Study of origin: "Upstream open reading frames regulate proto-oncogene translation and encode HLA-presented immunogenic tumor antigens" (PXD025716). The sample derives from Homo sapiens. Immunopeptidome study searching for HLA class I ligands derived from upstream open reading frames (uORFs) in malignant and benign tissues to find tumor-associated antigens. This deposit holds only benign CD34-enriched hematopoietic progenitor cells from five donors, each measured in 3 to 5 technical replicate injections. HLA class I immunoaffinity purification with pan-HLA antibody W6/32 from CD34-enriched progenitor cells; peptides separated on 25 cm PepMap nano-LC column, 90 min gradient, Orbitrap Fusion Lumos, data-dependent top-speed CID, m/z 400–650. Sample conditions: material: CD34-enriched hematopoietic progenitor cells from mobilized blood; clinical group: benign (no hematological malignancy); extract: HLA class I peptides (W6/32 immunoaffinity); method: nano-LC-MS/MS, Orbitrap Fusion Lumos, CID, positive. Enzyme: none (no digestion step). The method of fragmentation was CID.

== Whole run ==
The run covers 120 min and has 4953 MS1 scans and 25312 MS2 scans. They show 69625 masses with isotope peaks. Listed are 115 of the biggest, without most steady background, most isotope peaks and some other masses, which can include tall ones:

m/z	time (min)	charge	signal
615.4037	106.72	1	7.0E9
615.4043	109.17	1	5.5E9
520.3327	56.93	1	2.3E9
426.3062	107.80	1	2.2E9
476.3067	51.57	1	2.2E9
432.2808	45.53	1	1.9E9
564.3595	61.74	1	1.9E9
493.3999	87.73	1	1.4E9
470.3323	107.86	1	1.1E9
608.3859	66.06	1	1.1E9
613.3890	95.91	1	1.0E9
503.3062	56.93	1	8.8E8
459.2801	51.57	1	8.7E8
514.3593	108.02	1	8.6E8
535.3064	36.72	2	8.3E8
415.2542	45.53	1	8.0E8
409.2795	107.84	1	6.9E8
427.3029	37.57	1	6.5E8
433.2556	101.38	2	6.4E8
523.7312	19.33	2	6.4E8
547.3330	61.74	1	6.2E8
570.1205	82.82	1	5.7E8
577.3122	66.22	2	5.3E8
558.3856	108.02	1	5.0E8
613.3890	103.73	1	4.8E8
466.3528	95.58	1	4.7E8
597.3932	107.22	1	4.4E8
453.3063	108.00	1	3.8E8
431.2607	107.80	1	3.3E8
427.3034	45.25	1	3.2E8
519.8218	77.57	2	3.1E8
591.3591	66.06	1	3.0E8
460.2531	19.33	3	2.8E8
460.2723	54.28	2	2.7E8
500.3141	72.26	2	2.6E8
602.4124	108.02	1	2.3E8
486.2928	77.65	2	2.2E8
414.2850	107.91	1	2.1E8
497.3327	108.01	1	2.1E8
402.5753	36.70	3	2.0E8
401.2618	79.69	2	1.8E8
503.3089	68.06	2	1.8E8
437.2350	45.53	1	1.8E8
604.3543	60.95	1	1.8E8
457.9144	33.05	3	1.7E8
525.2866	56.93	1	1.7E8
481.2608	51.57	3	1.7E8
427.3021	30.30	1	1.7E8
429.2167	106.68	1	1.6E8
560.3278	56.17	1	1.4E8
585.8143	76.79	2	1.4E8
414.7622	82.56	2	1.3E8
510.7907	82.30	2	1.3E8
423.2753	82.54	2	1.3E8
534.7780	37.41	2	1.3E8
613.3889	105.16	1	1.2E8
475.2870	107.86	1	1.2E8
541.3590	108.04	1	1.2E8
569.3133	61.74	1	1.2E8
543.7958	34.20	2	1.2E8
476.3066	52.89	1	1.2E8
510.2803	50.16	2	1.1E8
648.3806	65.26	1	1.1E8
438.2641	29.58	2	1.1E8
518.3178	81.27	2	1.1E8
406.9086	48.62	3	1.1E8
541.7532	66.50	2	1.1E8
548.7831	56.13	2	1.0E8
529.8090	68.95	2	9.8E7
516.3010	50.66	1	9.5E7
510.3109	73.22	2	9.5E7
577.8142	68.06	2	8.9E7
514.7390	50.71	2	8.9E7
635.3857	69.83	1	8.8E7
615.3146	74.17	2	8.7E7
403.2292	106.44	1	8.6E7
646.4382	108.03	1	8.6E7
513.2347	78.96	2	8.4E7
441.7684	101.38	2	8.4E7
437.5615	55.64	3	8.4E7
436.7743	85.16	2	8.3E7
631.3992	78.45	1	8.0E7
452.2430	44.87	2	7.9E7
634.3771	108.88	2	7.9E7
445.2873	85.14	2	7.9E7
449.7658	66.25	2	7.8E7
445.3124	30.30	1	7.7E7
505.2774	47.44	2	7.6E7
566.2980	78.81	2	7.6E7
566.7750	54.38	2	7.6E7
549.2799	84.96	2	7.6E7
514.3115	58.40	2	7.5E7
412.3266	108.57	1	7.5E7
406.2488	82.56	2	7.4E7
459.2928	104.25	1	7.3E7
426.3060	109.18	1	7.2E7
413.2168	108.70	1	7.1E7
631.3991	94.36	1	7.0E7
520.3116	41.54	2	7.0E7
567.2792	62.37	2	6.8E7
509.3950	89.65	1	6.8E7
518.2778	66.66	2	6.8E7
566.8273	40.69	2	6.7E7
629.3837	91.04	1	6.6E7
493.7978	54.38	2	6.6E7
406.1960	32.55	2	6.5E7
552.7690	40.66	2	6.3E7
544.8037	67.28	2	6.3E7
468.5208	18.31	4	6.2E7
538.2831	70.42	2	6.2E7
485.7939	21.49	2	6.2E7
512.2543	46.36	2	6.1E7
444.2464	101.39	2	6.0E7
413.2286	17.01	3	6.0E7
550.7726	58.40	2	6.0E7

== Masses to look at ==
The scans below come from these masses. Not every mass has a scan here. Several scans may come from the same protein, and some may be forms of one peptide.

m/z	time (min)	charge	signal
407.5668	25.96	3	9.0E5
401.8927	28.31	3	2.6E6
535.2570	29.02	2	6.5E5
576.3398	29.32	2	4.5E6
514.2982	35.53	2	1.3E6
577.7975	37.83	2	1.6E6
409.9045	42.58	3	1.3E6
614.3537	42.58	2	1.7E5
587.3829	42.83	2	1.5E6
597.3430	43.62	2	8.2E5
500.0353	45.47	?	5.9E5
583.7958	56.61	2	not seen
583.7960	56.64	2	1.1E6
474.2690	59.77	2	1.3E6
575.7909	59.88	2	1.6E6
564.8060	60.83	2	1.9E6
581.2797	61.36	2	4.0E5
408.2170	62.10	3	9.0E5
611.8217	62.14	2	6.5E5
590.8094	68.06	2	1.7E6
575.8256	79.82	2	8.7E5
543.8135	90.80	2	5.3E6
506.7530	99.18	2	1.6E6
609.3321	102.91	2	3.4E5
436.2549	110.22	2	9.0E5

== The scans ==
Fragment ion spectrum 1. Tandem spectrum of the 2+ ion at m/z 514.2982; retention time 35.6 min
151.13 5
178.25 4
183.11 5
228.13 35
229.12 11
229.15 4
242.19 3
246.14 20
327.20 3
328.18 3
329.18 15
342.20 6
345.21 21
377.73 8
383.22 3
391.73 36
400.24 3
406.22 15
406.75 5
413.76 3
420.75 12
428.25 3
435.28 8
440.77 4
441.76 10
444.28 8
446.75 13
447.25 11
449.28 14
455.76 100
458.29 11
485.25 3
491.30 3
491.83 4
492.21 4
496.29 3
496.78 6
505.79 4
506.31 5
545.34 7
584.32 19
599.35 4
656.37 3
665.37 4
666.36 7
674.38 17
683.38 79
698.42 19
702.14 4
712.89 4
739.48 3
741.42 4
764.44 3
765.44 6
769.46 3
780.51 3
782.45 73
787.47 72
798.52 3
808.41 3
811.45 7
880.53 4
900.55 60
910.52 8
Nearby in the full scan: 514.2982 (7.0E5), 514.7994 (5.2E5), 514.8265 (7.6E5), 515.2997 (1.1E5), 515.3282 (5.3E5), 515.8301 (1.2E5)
Peaks accounted for: 228.13 y2-18; 229.12 y2-17; 246.14 y2; 327.20 y3-18; 328.18 y3-17; 342.20 b6^2+; 345.21 y3; 383.22 b7-17^2+; 391.73 b7^2+; 444.28 y4; 446.75 b8-18^2+; 447.25 b8-17^2+; 455.76 b8^2+; 485.25 b4; 505.79 p-17^2+; 584.32 b5; 665.37 b6-18; 666.36 b6-17; 683.38 b6; 764.44 b7-18; 782.45 b7; 910.52 b8
Top hit: QRAEVVVQV, probability 95%
Protein: Rho GTPase-activating protein 45 (ARHGAP45, Q92619)
Further peaks fit a co-eluting peptide: KLLERVSAI, charge 2, m/z 514.83; its peaks: 242.19 b2; 545.34 y5; 674.38 y6; 739.48 b6; 787.47 y7; 900.55 y8

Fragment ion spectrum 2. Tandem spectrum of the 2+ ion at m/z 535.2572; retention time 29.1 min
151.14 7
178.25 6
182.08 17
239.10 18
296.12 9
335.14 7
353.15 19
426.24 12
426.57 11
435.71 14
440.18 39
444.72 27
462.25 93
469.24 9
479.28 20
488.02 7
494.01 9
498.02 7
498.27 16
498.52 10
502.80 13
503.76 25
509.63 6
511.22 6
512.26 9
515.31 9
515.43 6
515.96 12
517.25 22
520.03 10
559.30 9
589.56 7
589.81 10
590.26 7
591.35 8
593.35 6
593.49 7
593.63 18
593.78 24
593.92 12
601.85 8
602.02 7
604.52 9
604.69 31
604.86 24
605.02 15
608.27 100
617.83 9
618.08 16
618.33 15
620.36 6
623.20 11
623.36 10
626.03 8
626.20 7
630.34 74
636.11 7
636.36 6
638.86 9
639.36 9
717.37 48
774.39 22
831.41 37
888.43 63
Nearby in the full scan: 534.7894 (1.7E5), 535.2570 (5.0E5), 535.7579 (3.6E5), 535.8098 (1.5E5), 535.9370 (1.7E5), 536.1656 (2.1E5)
Peaks accounted for: 182.08 y1; 239.10 y2; 296.12 y3; 335.14 y4-18; 353.15 y4; 435.71 b10-18^2+; 440.18 y5; 444.72 b10^2+; 462.25 b4; 511.22 y6; 559.30 b5; 590.26 y7-18; 608.27 y7; 630.34 b6; 717.37 b7; 774.39 b8; 831.41 b9; 888.43 b10
Top hit: GRTFPASGGGY, probability 99%
Protein: Insulin receptor substrate 2 (IRS2, Q9Y4H2)

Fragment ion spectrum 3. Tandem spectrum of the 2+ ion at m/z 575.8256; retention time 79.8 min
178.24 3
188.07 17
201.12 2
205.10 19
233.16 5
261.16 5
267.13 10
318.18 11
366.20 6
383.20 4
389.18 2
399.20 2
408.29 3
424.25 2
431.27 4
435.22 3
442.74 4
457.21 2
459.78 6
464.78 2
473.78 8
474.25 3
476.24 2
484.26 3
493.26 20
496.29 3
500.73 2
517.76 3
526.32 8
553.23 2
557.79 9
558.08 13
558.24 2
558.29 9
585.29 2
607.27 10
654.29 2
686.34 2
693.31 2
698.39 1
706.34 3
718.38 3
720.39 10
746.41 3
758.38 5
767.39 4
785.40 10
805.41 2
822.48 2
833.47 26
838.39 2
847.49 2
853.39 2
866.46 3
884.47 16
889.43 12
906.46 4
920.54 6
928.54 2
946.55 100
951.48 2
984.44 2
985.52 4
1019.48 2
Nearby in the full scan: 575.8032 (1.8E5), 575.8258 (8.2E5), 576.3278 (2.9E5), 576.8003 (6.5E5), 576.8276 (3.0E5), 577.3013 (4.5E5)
Peaks accounted for: 205.10 y1; 318.18 y2; 431.27 y3; 464.78 b8-18^2+; 473.78 b8^2+; 474.25 b4; 720.39 b6; 833.47 b7; 920.54 y7; 928.54 b8-18; 946.55 b8
Top hit: VMSRVFLIW, probability 98%
Protein: Very-long-chain (3R)-3-hydroxyacyl-CoA dehydratase 2 (HACD2, Q6Y1H2)
Further peaks fit a co-eluting peptide: FLMDFIHQV, charge 2, m/z 575.29; its peaks: 261.16 b2; 383.20 y3; 496.29 y4; 654.29 b5; 758.38 y6; 767.39 b6; 889.43 y7

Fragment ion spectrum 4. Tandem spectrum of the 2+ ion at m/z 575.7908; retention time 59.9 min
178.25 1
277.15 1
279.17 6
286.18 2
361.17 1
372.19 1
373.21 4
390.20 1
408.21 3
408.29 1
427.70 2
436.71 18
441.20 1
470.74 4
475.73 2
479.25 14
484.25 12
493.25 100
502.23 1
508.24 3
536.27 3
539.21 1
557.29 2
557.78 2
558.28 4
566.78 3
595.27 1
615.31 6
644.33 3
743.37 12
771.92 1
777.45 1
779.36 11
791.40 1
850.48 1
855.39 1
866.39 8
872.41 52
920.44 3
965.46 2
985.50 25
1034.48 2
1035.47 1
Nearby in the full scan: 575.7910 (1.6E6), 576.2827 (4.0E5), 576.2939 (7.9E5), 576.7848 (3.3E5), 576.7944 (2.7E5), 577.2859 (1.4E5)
Peaks accounted for: 279.17 y2; 372.19 b6^2+; 390.20 y3-18; 408.21 y3; 427.70 b7-18^2+; 436.71 b7^2+; 484.25 b8-18^2+; 493.25 b8^2+; 502.23 b4; 536.27 y4; 566.78 p-18^2+; 615.31 b5; 743.37 b6; 855.39 b7-17; 872.41 b7; 985.50 b8
Top hit: RETDLQELF, probability 85% or SERLEQELF, probability 15%
Protein: Eukaryotic translation initiation factor 3 subunit G (EIF3G, O75821)

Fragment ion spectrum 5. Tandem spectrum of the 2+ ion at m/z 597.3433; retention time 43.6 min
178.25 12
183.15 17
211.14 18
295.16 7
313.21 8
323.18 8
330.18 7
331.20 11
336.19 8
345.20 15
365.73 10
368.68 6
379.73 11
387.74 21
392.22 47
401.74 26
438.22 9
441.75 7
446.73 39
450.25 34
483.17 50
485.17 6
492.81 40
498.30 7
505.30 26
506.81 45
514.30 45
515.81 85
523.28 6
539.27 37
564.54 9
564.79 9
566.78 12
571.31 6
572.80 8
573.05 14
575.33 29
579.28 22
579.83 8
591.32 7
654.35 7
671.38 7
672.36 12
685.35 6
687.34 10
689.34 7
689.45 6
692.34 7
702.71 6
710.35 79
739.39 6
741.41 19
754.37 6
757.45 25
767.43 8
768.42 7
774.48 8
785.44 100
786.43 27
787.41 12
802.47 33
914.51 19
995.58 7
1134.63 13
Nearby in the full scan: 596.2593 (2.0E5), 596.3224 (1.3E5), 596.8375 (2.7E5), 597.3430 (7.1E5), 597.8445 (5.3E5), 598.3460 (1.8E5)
Peaks accounted for: 295.16 y2; 313.21 b2; 336.19 b5-18^2+; 345.20 b5^2+; 392.22 y3; 401.74 b6^2+; 441.75 b7-17^2+; 498.30 b8-17^2+; 506.81 b8^2+; 571.31 b4-17; 671.38 b5-18; 672.36 b5-17; 774.48 a6; 785.44 b6-17; 802.47 b6; 995.58 b8-17
Top hit: RRFQTIPLY, probability 99%
Protein: Ribosome biogenesis protein BMS1 homolog (BMS1, Q14692)

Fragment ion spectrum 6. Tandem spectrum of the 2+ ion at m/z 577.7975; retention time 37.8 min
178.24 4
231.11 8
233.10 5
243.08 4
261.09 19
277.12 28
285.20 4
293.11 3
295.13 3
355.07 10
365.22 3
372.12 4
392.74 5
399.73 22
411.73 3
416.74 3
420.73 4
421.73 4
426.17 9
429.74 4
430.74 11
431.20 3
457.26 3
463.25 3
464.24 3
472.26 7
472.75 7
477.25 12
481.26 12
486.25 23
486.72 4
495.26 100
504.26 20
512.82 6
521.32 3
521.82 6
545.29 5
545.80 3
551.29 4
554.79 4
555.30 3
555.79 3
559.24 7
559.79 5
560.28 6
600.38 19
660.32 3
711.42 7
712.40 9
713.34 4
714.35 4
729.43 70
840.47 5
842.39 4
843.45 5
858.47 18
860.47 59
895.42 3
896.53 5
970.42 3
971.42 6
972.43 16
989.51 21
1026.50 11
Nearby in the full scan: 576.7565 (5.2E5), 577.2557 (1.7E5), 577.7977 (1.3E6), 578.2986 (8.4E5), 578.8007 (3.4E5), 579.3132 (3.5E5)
Peaks accounted for: 233.10 internal EM-28; 243.08 internal EM-18; 261.09 internal EM; 277.12 y2-18; 285.20 b2; 295.13 y2; 365.22 b6^2+; 421.73 b7-18^2+; 426.17 y3; 430.74 b7^2+; 486.25 b8-18^2+; 495.26 b8^2+; 600.38 b5; 711.42 b6-18; 712.40 b6-17; 729.43 b6; 843.45 b7-17; 860.47 b7; 989.51 b8; 1026.50 y8
Top hit: KRTTLEMEF, probability 99%
Protein: Rho GTPase-activating protein 45 (ARHGAP45, Q92619)

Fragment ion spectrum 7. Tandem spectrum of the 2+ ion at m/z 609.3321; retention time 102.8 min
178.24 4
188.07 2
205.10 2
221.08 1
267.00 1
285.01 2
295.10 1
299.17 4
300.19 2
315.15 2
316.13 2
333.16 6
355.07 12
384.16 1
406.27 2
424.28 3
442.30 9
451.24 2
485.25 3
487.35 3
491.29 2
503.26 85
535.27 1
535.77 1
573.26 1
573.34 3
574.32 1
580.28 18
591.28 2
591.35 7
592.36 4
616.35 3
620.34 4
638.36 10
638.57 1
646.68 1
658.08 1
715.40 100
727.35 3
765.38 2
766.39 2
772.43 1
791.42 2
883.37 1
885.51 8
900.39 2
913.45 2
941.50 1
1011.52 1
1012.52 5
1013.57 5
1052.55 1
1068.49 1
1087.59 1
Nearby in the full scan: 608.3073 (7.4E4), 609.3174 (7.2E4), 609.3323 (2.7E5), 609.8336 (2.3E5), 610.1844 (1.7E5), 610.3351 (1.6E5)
Peaks accounted for: 205.10 y1; 299.17 internal GLQ; 315.15 y2-18; 316.13 y2-17; 333.16 y2; 485.25 y4-18; 503.26 y4; 616.35 y5; 715.40 b6; 772.43 b7; 885.51 b8; 941.50 y8; 1013.57 b9
Top hit: IYPDLLGLQW, probability 99%
Protein: Uncharacterized protein C15orf39 (C15orf39, Q6ZRI6)

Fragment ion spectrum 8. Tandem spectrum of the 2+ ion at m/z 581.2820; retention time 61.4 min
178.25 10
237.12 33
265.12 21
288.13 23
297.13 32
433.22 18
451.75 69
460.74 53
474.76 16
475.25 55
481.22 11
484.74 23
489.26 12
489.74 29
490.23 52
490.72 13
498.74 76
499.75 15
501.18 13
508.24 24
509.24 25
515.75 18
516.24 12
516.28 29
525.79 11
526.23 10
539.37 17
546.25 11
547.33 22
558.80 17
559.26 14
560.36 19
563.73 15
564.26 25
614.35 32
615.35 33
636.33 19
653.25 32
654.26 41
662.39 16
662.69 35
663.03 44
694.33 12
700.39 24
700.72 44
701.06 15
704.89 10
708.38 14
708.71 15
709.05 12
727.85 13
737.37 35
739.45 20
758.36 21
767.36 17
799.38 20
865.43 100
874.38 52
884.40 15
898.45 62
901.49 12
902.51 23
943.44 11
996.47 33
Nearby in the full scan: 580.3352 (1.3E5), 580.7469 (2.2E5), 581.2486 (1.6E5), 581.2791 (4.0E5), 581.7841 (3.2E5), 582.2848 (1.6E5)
Peaks accounted for: 297.13 y2; 433.22 b7^2+; 489.26 b4; 489.74 b8-18^2+; 490.23 b8-17^2+; 498.74 b8^2+; 526.23 y4; 636.33 b5; 737.37 b6; 865.43 b7; 943.44 y7; 996.47 b8
Top hit: FANRFTQMF, probability 98%
Protein: DENN domain-containing protein 5A (DENND5A, Q6IQ26) (or a close relative)

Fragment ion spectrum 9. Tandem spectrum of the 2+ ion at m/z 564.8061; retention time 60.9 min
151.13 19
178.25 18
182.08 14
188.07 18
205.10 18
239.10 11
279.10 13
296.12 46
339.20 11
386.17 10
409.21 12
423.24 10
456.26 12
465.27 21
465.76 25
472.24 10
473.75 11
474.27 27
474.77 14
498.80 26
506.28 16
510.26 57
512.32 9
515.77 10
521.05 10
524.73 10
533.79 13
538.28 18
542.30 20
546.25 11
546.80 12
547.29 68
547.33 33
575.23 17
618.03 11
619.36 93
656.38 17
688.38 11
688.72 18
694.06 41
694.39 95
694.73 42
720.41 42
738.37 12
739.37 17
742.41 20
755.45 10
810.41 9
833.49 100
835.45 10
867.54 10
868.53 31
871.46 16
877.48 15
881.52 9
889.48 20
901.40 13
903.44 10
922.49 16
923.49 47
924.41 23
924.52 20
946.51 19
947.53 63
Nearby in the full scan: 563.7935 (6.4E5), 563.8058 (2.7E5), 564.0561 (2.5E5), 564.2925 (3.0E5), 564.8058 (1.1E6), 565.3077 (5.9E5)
Peaks accounted for: 182.08 y1; 279.10 y2-17; 296.12 y2; 409.21 y3; 465.27 b8-18^2+; 465.76 b8-17^2+; 474.27 b8^2+; 506.28 b4; 510.26 y4; 619.36 b5; 720.41 b6; 833.49 b7; 871.46 y7; 947.53 b8
Top hit: TRFTITLNY, probability 99%
Protein: F-box only protein 7 (FBXO7, Q9Y3I1)

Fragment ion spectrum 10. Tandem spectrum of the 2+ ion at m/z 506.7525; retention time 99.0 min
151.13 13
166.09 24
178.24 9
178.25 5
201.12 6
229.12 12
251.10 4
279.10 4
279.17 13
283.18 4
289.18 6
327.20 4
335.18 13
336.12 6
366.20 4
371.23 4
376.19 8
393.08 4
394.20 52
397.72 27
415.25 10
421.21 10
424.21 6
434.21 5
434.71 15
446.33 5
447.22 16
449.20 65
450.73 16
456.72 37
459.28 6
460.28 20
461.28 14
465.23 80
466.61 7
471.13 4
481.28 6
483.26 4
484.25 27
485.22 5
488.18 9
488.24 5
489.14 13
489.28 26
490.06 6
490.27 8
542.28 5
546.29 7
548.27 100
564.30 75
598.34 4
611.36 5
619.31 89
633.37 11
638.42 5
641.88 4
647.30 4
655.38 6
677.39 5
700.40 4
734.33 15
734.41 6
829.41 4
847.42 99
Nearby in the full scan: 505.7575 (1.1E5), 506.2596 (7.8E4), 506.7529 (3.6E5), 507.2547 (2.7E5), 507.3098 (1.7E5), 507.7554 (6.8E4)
Peaks accounted for: 166.09 y1; 201.12 internal DL-28; 229.12 internal DL; 251.10 a2; 279.10 b2; 279.17 y2; 336.12 b3; 376.19 y3-18; 394.20 y3; 421.21 a4; 447.22 y4-18; 449.20 b4; 465.23 y4; 546.29 y5-18; 548.27 b5; 564.30 y5; 619.31 b6; 734.33 b7; 734.41 y7; 829.41 b8-18; 847.42 b8
Top hit: DYGIVADLF, probability 99%
Protein: Electron transfer flavoprotein subunit alpha, mitochondrial (ETFA, P13804)

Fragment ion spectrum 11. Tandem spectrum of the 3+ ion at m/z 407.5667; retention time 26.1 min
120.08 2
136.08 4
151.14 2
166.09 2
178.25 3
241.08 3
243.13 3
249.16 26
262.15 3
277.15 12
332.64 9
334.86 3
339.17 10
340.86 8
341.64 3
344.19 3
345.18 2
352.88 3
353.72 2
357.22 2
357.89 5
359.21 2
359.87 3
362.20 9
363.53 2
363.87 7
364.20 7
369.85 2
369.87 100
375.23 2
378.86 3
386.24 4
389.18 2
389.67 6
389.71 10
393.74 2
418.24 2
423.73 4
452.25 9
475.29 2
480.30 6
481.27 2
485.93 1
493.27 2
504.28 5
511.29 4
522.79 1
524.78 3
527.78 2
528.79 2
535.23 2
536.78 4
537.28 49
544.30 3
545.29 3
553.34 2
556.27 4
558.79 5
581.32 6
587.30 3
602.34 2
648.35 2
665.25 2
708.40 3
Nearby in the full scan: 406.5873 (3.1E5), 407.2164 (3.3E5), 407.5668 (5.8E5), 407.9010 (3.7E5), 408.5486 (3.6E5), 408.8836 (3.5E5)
Peaks accounted for: 120.08 immonium F; 357.22 y3-18; 359.21 b6^2+; 375.23 y3; 423.73 b7^2+; 493.27 b8-17^2+; 504.28 y4; 536.78 b9-17^2+; 545.29 b9^2+; 587.30 b5-17
Top hit: RRFSGLERSI, probability 90%
Protein: Schlafen family member 11 (SLFN11, Q7Z7L1) (or a close relative)

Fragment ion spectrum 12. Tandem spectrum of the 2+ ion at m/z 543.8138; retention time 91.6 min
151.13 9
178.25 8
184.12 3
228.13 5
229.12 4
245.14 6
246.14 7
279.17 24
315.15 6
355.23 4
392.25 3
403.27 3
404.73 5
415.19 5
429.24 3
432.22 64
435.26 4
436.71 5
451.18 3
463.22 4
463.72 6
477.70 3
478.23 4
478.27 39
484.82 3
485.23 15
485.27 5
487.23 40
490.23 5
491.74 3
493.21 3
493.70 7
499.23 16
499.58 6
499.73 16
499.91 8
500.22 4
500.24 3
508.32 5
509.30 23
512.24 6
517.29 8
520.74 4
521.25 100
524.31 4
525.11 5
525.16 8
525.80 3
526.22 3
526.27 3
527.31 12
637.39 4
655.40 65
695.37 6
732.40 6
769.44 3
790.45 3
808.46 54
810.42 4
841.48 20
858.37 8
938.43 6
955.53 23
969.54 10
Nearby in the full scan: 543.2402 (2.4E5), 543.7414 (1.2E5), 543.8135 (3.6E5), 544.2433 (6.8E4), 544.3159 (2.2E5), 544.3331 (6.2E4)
Peaks accounted for: 279.17 y2; 355.23 b3; 392.25 y3; 695.37 b7; 732.40 y7; 790.45 b8-18; 808.46 b8; 955.53 b9
Top hit: QLLGGPEIFL, probability 90%
Protein: Leukotriene A-4 hydrolase (LTA4H, P09960)
Further peaks fit a co-eluting peptide: VLSELLWQV, charge 2, m/z 543.81; its peaks: 246.14 y2; 429.24 b4; 432.22 y3; 655.40 b6; 841.48 b7; 969.54 b8

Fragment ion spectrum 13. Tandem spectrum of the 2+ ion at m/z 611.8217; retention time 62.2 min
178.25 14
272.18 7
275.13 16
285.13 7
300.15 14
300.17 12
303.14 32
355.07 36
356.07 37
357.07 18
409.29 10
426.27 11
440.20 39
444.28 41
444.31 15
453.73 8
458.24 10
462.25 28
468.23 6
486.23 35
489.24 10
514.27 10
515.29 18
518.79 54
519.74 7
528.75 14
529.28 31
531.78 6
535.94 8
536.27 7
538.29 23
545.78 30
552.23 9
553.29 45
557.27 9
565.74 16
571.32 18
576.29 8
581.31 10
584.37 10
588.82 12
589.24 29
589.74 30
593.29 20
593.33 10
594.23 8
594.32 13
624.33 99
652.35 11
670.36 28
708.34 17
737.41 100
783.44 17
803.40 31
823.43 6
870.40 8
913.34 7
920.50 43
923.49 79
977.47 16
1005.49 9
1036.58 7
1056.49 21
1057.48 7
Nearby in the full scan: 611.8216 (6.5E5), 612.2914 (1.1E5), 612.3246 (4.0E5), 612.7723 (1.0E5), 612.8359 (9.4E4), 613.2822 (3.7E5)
Peaks accounted for: 272.18 internal IW-28; 275.13 internal HH; 285.13 y2-18; 300.15 b3; 300.17 internal IW; 303.14 y2; 440.20 y3; 458.24 a4; 462.25 y7^2+; 468.23 b4-18; 486.23 b4; 518.79 y8^2+; 529.28 b9^2+; 553.29 y4; 581.31 b5-18; 624.33 y5; 652.35 b6-18; 670.36 b6; 737.41 y6; 783.44 b7; 920.50 b8; 923.49 y7; 1036.58 y8
Top hit: GEIWLAIHHF, probability 99%
Protein: UDP-N-acetylglucosamine--peptide N-acetylglucosaminyltransferase 110 kDa subunit (OGT, O15294)

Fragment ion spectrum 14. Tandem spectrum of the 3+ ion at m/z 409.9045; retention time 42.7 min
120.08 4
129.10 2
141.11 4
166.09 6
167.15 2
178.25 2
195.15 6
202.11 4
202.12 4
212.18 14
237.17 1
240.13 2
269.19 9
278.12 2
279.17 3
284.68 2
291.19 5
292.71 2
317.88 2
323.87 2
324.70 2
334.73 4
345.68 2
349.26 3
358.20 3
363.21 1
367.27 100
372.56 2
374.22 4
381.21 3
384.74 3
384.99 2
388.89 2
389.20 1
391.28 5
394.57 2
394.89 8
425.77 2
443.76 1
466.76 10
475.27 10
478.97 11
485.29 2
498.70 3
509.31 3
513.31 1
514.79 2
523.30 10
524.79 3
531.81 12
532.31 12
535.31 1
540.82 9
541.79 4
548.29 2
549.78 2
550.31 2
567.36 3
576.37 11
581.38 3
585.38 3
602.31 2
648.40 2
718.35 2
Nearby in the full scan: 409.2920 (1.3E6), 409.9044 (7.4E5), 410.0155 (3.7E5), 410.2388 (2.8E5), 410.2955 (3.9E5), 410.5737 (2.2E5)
Peaks accounted for: 120.08 b2-18^2+; 166.09 y1; 240.13 b2-17; 279.17 y2; 358.20 y5^2+; 466.76 b7-17^2+; 475.27 b7^2+; 513.31 b4; 523.30 b8-17^2+; 531.81 b8^2+; 541.79 y8-17^2+; 602.31 y4
Top hit: KQQKLWHLF, probability 99%
Protein: HUWE1-associated protein modifying stress responses 1 (HAPSTR1, Q14CZ0)

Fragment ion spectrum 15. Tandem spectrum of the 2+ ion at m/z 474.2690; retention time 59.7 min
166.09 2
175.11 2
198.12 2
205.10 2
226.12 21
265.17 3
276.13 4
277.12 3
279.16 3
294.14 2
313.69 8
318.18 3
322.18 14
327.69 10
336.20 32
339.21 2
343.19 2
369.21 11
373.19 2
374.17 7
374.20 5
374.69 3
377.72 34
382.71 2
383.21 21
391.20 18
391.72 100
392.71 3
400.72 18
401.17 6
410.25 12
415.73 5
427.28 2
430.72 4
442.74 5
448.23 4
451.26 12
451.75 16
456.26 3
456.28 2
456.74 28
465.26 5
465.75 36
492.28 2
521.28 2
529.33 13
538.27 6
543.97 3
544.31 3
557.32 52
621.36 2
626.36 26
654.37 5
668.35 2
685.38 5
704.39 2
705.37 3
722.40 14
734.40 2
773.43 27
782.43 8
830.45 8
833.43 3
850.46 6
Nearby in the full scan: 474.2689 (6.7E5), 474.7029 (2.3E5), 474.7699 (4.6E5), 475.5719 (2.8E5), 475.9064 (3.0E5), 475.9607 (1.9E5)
Peaks accounted for: 175.11 y2; 322.18 y3; 415.73 b8^2+; 456.26 b4; 465.26 p-18^2+; 492.28 y5; 626.36 b6; 734.40 y7; 773.43 b7; 830.45 b8
Top hit: GRIEGLFGV, probability 90%
Protein: NEDD4-binding protein 1 (N4BP1, O75113)

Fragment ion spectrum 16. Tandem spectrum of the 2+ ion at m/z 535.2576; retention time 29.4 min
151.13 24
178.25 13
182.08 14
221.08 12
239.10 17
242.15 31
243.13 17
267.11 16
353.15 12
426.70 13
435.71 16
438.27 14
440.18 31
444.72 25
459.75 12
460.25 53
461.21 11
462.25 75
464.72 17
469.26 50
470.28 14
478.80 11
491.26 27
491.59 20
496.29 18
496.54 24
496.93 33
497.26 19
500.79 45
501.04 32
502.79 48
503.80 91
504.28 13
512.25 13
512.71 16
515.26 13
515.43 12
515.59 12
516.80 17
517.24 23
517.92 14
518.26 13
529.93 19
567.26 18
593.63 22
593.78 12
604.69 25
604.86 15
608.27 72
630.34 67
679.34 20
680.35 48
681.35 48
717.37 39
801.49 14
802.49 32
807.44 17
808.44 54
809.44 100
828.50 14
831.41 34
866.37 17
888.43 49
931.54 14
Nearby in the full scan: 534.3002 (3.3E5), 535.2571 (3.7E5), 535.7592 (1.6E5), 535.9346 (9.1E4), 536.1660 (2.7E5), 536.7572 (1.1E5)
The same precursor as scan 2 and at about the same time. Recurring here: scan 2's b9, b10, b10^2+, y1, y2, y4, y5 and y7.
Peaks accounted for: 182.08 y1; 239.10 y2; 353.15 y4; 435.71 b10-18^2+; 440.18 y5; 444.72 b10^2+; 462.25 b4; 608.27 y7; 630.34 b6; 717.37 b7; 831.41 b9; 888.43 b10
Top hit: GRTFPASGGGY, probability 99%
Protein: Insulin receptor substrate 2 (IRS2, Q9Y4H2)

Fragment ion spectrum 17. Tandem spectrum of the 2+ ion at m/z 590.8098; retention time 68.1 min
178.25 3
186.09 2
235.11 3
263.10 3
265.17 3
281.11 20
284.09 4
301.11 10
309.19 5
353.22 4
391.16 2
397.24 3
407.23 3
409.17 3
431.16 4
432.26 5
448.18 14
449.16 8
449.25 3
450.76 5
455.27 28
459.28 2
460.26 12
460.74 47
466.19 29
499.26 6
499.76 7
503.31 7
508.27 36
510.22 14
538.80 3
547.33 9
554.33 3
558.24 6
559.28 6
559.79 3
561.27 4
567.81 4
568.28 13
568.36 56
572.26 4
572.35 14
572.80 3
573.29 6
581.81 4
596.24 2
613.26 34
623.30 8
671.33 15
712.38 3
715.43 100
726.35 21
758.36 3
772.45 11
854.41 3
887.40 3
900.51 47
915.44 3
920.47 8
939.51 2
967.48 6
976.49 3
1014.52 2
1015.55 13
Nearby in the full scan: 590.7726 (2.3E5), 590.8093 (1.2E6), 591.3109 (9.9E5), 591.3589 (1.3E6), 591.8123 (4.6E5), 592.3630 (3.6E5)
Peaks accounted for: 186.09 internal GQ; 263.10 y2-18; 281.11 y2; 301.11 internal GQD; 391.16 y3-18; 409.17 y3; 448.18 y4-18; 449.16 y4-17; 450.76 b8^2+; 455.27 b4; 466.19 y4; 499.26 b9-18^2+; 499.76 b9-17^2+; 508.27 b9^2+; 568.36 b5; 581.81 p-18^2+; 596.24 y5-17; 613.26 y5; 715.43 b6; 726.35 y6; 772.45 b7; 854.41 y7; 900.51 b8; 967.48 y8
Top hit: GRLQLFGQDF, probability 99%
Protein: Rho GTPase-activating protein 45 (ARHGAP45, Q92619)

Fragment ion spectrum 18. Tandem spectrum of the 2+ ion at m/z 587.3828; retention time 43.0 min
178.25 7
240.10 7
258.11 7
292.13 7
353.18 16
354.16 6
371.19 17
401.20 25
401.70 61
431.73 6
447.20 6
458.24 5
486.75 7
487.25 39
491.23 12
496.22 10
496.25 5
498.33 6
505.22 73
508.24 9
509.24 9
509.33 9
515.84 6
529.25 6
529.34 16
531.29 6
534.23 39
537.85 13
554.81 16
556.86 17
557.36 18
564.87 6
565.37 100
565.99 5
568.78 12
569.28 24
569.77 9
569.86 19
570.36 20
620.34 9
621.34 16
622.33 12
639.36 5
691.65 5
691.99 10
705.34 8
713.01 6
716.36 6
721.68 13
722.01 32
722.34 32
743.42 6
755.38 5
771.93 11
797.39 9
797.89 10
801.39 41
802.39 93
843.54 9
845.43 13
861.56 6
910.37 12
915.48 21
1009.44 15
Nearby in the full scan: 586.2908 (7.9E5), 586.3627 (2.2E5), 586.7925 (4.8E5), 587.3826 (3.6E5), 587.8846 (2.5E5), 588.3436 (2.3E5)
Peaks accounted for: 509.33 y8^2+; 570.36 b4; 843.54 y7-18; 861.56 y7
Top hit: RRTRLILFV, probability 90%
Protein: ATP-dependent zinc metalloprotease YME1L1 (YME1L1, Q96TA2)
Further peaks fit a co-eluting peptide: QELPGLSHQY, charge 2, m/z 586.29; its peaks: 258.11 b2; 371.19 b3; 447.20 y3; 534.23 y4; 801.39 y7

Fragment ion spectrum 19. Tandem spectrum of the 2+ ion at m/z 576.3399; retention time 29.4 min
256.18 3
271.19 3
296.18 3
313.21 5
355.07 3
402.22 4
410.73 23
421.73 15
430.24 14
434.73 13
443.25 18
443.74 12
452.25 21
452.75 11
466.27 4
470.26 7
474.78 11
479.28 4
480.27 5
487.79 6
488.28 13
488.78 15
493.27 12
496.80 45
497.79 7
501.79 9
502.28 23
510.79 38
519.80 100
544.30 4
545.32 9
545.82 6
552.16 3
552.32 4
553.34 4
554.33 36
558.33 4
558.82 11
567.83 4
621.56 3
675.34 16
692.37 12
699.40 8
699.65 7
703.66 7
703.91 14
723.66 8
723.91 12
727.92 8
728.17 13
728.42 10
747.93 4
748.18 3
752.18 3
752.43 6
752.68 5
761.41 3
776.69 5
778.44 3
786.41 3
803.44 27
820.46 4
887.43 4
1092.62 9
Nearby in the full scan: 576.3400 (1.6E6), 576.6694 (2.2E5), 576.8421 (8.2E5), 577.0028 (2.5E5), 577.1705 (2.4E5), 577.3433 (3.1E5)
Peaks accounted for: 296.18 y5^2+; 313.21 b2; 402.22 b6-17^2+; 410.73 b6^2+; 443.25 b3-17; 452.25 b7-18^2+; 452.75 b7-17^2+; 501.79 b8-18^2+; 502.28 b8-17^2+; 510.79 b8^2+; 544.30 b4-17; 567.83 p-17^2+; 675.34 b5-17; 692.37 b5; 803.44 b6-17; 820.46 b6
Top hit: RRFTMKTVL, probability 99%
Protein: Casein kinase I isoform alpha-like (CSNK1A1L, Q8N752) (or a close relative)

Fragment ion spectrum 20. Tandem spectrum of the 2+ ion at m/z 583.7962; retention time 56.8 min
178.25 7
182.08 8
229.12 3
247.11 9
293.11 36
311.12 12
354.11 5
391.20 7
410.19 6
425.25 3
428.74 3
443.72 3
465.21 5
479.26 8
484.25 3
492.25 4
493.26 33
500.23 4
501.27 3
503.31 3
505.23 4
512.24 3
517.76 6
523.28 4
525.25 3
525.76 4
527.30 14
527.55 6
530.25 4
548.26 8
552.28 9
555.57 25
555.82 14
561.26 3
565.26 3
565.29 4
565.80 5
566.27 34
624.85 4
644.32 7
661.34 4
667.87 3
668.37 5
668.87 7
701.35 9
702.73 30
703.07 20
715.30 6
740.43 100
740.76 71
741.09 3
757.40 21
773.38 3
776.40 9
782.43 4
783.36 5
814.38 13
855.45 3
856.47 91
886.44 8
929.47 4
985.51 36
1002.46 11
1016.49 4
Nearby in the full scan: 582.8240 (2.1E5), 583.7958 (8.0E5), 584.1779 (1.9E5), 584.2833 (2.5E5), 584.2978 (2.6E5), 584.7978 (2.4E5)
Peaks accounted for: 182.08 y1; 293.11 y2-18; 311.12 y2; 410.19 y3; 428.74 b7^2+; 484.25 b8-18^2+; 493.26 b8^2+; 523.28 y4; 644.32 b5; 757.40 b6; 856.47 b7; 985.51 b8
Top hit: WRSDVLVEY, probability 99%
Protein: N-acetylglucosamine-6-sulfatase (GNS, P15586)

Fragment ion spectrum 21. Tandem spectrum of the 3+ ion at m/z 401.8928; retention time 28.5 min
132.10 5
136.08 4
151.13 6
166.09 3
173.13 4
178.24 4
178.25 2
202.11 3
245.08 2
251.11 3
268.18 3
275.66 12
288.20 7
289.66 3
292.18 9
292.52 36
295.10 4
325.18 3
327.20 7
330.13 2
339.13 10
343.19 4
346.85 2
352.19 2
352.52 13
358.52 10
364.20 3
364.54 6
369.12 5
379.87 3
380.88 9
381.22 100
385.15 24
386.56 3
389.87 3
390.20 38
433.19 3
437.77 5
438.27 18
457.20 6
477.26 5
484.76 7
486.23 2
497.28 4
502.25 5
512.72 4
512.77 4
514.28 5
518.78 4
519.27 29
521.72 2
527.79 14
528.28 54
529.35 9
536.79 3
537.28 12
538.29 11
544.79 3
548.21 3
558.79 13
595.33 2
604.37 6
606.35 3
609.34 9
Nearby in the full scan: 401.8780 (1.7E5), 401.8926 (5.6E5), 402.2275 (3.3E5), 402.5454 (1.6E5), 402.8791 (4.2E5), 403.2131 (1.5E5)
Peaks accounted for: 132.10 y1; 136.08 immonium Y; 268.18 b2-17; 289.66 b4-17^2+; 325.18 b5-17^2+; 484.76 b7-17^2+; 527.79 b8-18^2+; 528.28 b8-17^2+; 536.79 b8^2+; 538.29 y4; 595.33 b4; 609.34 y5
Top hit: KRFYARYSL, probability 85%
Protein: Cyclin-C (CCNC, P24863)

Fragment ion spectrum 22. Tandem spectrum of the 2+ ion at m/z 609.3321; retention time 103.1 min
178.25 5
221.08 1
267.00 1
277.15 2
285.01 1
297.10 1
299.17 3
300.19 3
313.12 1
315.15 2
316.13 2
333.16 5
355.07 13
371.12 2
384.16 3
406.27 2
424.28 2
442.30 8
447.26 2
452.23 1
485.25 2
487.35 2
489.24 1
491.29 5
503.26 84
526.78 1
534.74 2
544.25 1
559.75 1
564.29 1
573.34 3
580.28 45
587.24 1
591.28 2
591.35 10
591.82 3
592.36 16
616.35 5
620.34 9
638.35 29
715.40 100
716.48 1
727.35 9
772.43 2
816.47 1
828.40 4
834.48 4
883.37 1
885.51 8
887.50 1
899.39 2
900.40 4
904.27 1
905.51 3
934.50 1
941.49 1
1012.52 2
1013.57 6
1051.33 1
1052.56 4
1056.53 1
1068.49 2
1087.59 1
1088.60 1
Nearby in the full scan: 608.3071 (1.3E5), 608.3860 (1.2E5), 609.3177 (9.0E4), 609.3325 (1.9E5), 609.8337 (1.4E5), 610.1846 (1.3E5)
Same precursor as scan 7 and at about the same time. Shared peaks include scan 7's b6, b7, b8, b9, y2, y4 and y5.
Peaks accounted for: 277.15 b2; 299.17 internal GLQ; 315.15 y2-18; 316.13 y2-17; 333.16 y2; 485.25 y4-18; 489.24 b4; 503.26 y4; 616.35 y5; 715.40 b6; 772.43 b7; 885.51 b8; 1013.57 b9
Top hit: IYPDLLGLQW, probability 99%
Protein: Uncharacterized protein C15orf39 (C15orf39, Q6ZRI6)

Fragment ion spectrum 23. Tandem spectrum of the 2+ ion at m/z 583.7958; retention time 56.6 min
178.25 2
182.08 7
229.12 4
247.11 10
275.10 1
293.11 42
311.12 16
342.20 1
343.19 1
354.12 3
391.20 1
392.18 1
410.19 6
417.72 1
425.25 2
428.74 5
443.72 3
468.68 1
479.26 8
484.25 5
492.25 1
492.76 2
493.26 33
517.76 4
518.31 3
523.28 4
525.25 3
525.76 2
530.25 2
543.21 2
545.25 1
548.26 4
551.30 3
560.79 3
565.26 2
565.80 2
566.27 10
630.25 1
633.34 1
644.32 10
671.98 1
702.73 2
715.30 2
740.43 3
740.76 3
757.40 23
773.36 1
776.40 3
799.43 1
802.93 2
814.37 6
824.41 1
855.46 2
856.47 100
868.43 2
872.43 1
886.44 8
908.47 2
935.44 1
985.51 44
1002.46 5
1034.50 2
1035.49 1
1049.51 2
Same precursor as scan 20 and at about the same time. The peaks in common include scan 20's b7, b7^2+, b8, b8^2+, y1, y2, y3 and y4.
Peaks accounted for: 182.08 y1; 229.12 internal VE; 293.11 y2-18; 311.12 y2; 342.20 internal LVE; 343.19 b2; 392.18 y3-18; 410.19 y3; 428.74 b7^2+; 484.25 b8-18^2+; 493.26 b8^2+; 523.28 y4; 545.25 b4; 644.32 b5; 757.40 b6; 824.41 y7; 856.47 b7; 985.51 b8
Top hit: WRSDVLVEY, probability 99%
Protein: N-acetylglucosamine-6-sulfatase (GNS, P15586)

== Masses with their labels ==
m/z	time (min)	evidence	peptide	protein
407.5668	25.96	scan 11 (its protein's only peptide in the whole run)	RRFSGLERSI	SLFN11 (or a close relative) (rests on one peptide)
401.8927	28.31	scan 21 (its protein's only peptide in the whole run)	KRFYARYSL	CCNC (rests on one peptide)
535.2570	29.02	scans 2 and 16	GRTFPASGGGY	IRS2
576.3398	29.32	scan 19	RRFTMKTVL	CSNK1A1L (or a close relative)
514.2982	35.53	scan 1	QRAEVVVQV	ARHGAP45
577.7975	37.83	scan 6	KRTTLEMEF	ARHGAP45
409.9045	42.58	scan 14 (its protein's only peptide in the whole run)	KQQKLWHLF	HAPSTR1 (rests on one peptide)
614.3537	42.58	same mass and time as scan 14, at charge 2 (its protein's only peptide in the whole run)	KQQKLWHLF	HAPSTR1 (rests on one peptide)
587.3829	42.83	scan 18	RRTRLILFV	YME1L1
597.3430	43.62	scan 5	RRFQTIPLY	BMS1
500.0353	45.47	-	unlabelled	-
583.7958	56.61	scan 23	WRSDVLVEY	GNS
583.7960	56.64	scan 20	WRSDVLVEY	GNS
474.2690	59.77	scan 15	GRIEGLFGV	N4BP1
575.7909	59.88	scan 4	RETDLQELF	EIF3G
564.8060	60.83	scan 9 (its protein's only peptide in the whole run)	TRFTITLNY	FBXO7 (rests on one peptide)
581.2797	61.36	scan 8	FANRFTQMF	DENND5A (or a close relative)
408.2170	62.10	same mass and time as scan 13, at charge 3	GEIWLAIHHF	OGT
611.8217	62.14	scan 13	GEIWLAIHHF	OGT
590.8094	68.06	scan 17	GRLQLFGQDF	ARHGAP45
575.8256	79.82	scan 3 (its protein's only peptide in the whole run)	VMSRVFLIW	HACD2 (rests on one peptide)
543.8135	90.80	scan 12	QLLGGPEIFL	LTA4H
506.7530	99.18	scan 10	DYGIVADLF	ETFA
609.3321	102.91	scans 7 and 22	IYPDLLGLQW	C15orf39
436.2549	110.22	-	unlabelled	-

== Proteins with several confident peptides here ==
- Scans 1, 6 and 17: 3 peptides of Rho GTPase-activating protein 45 (ARHGAP45, Q92619). These scans cover residues 305-313, 754-763 and 991-999 of its 1136 residues.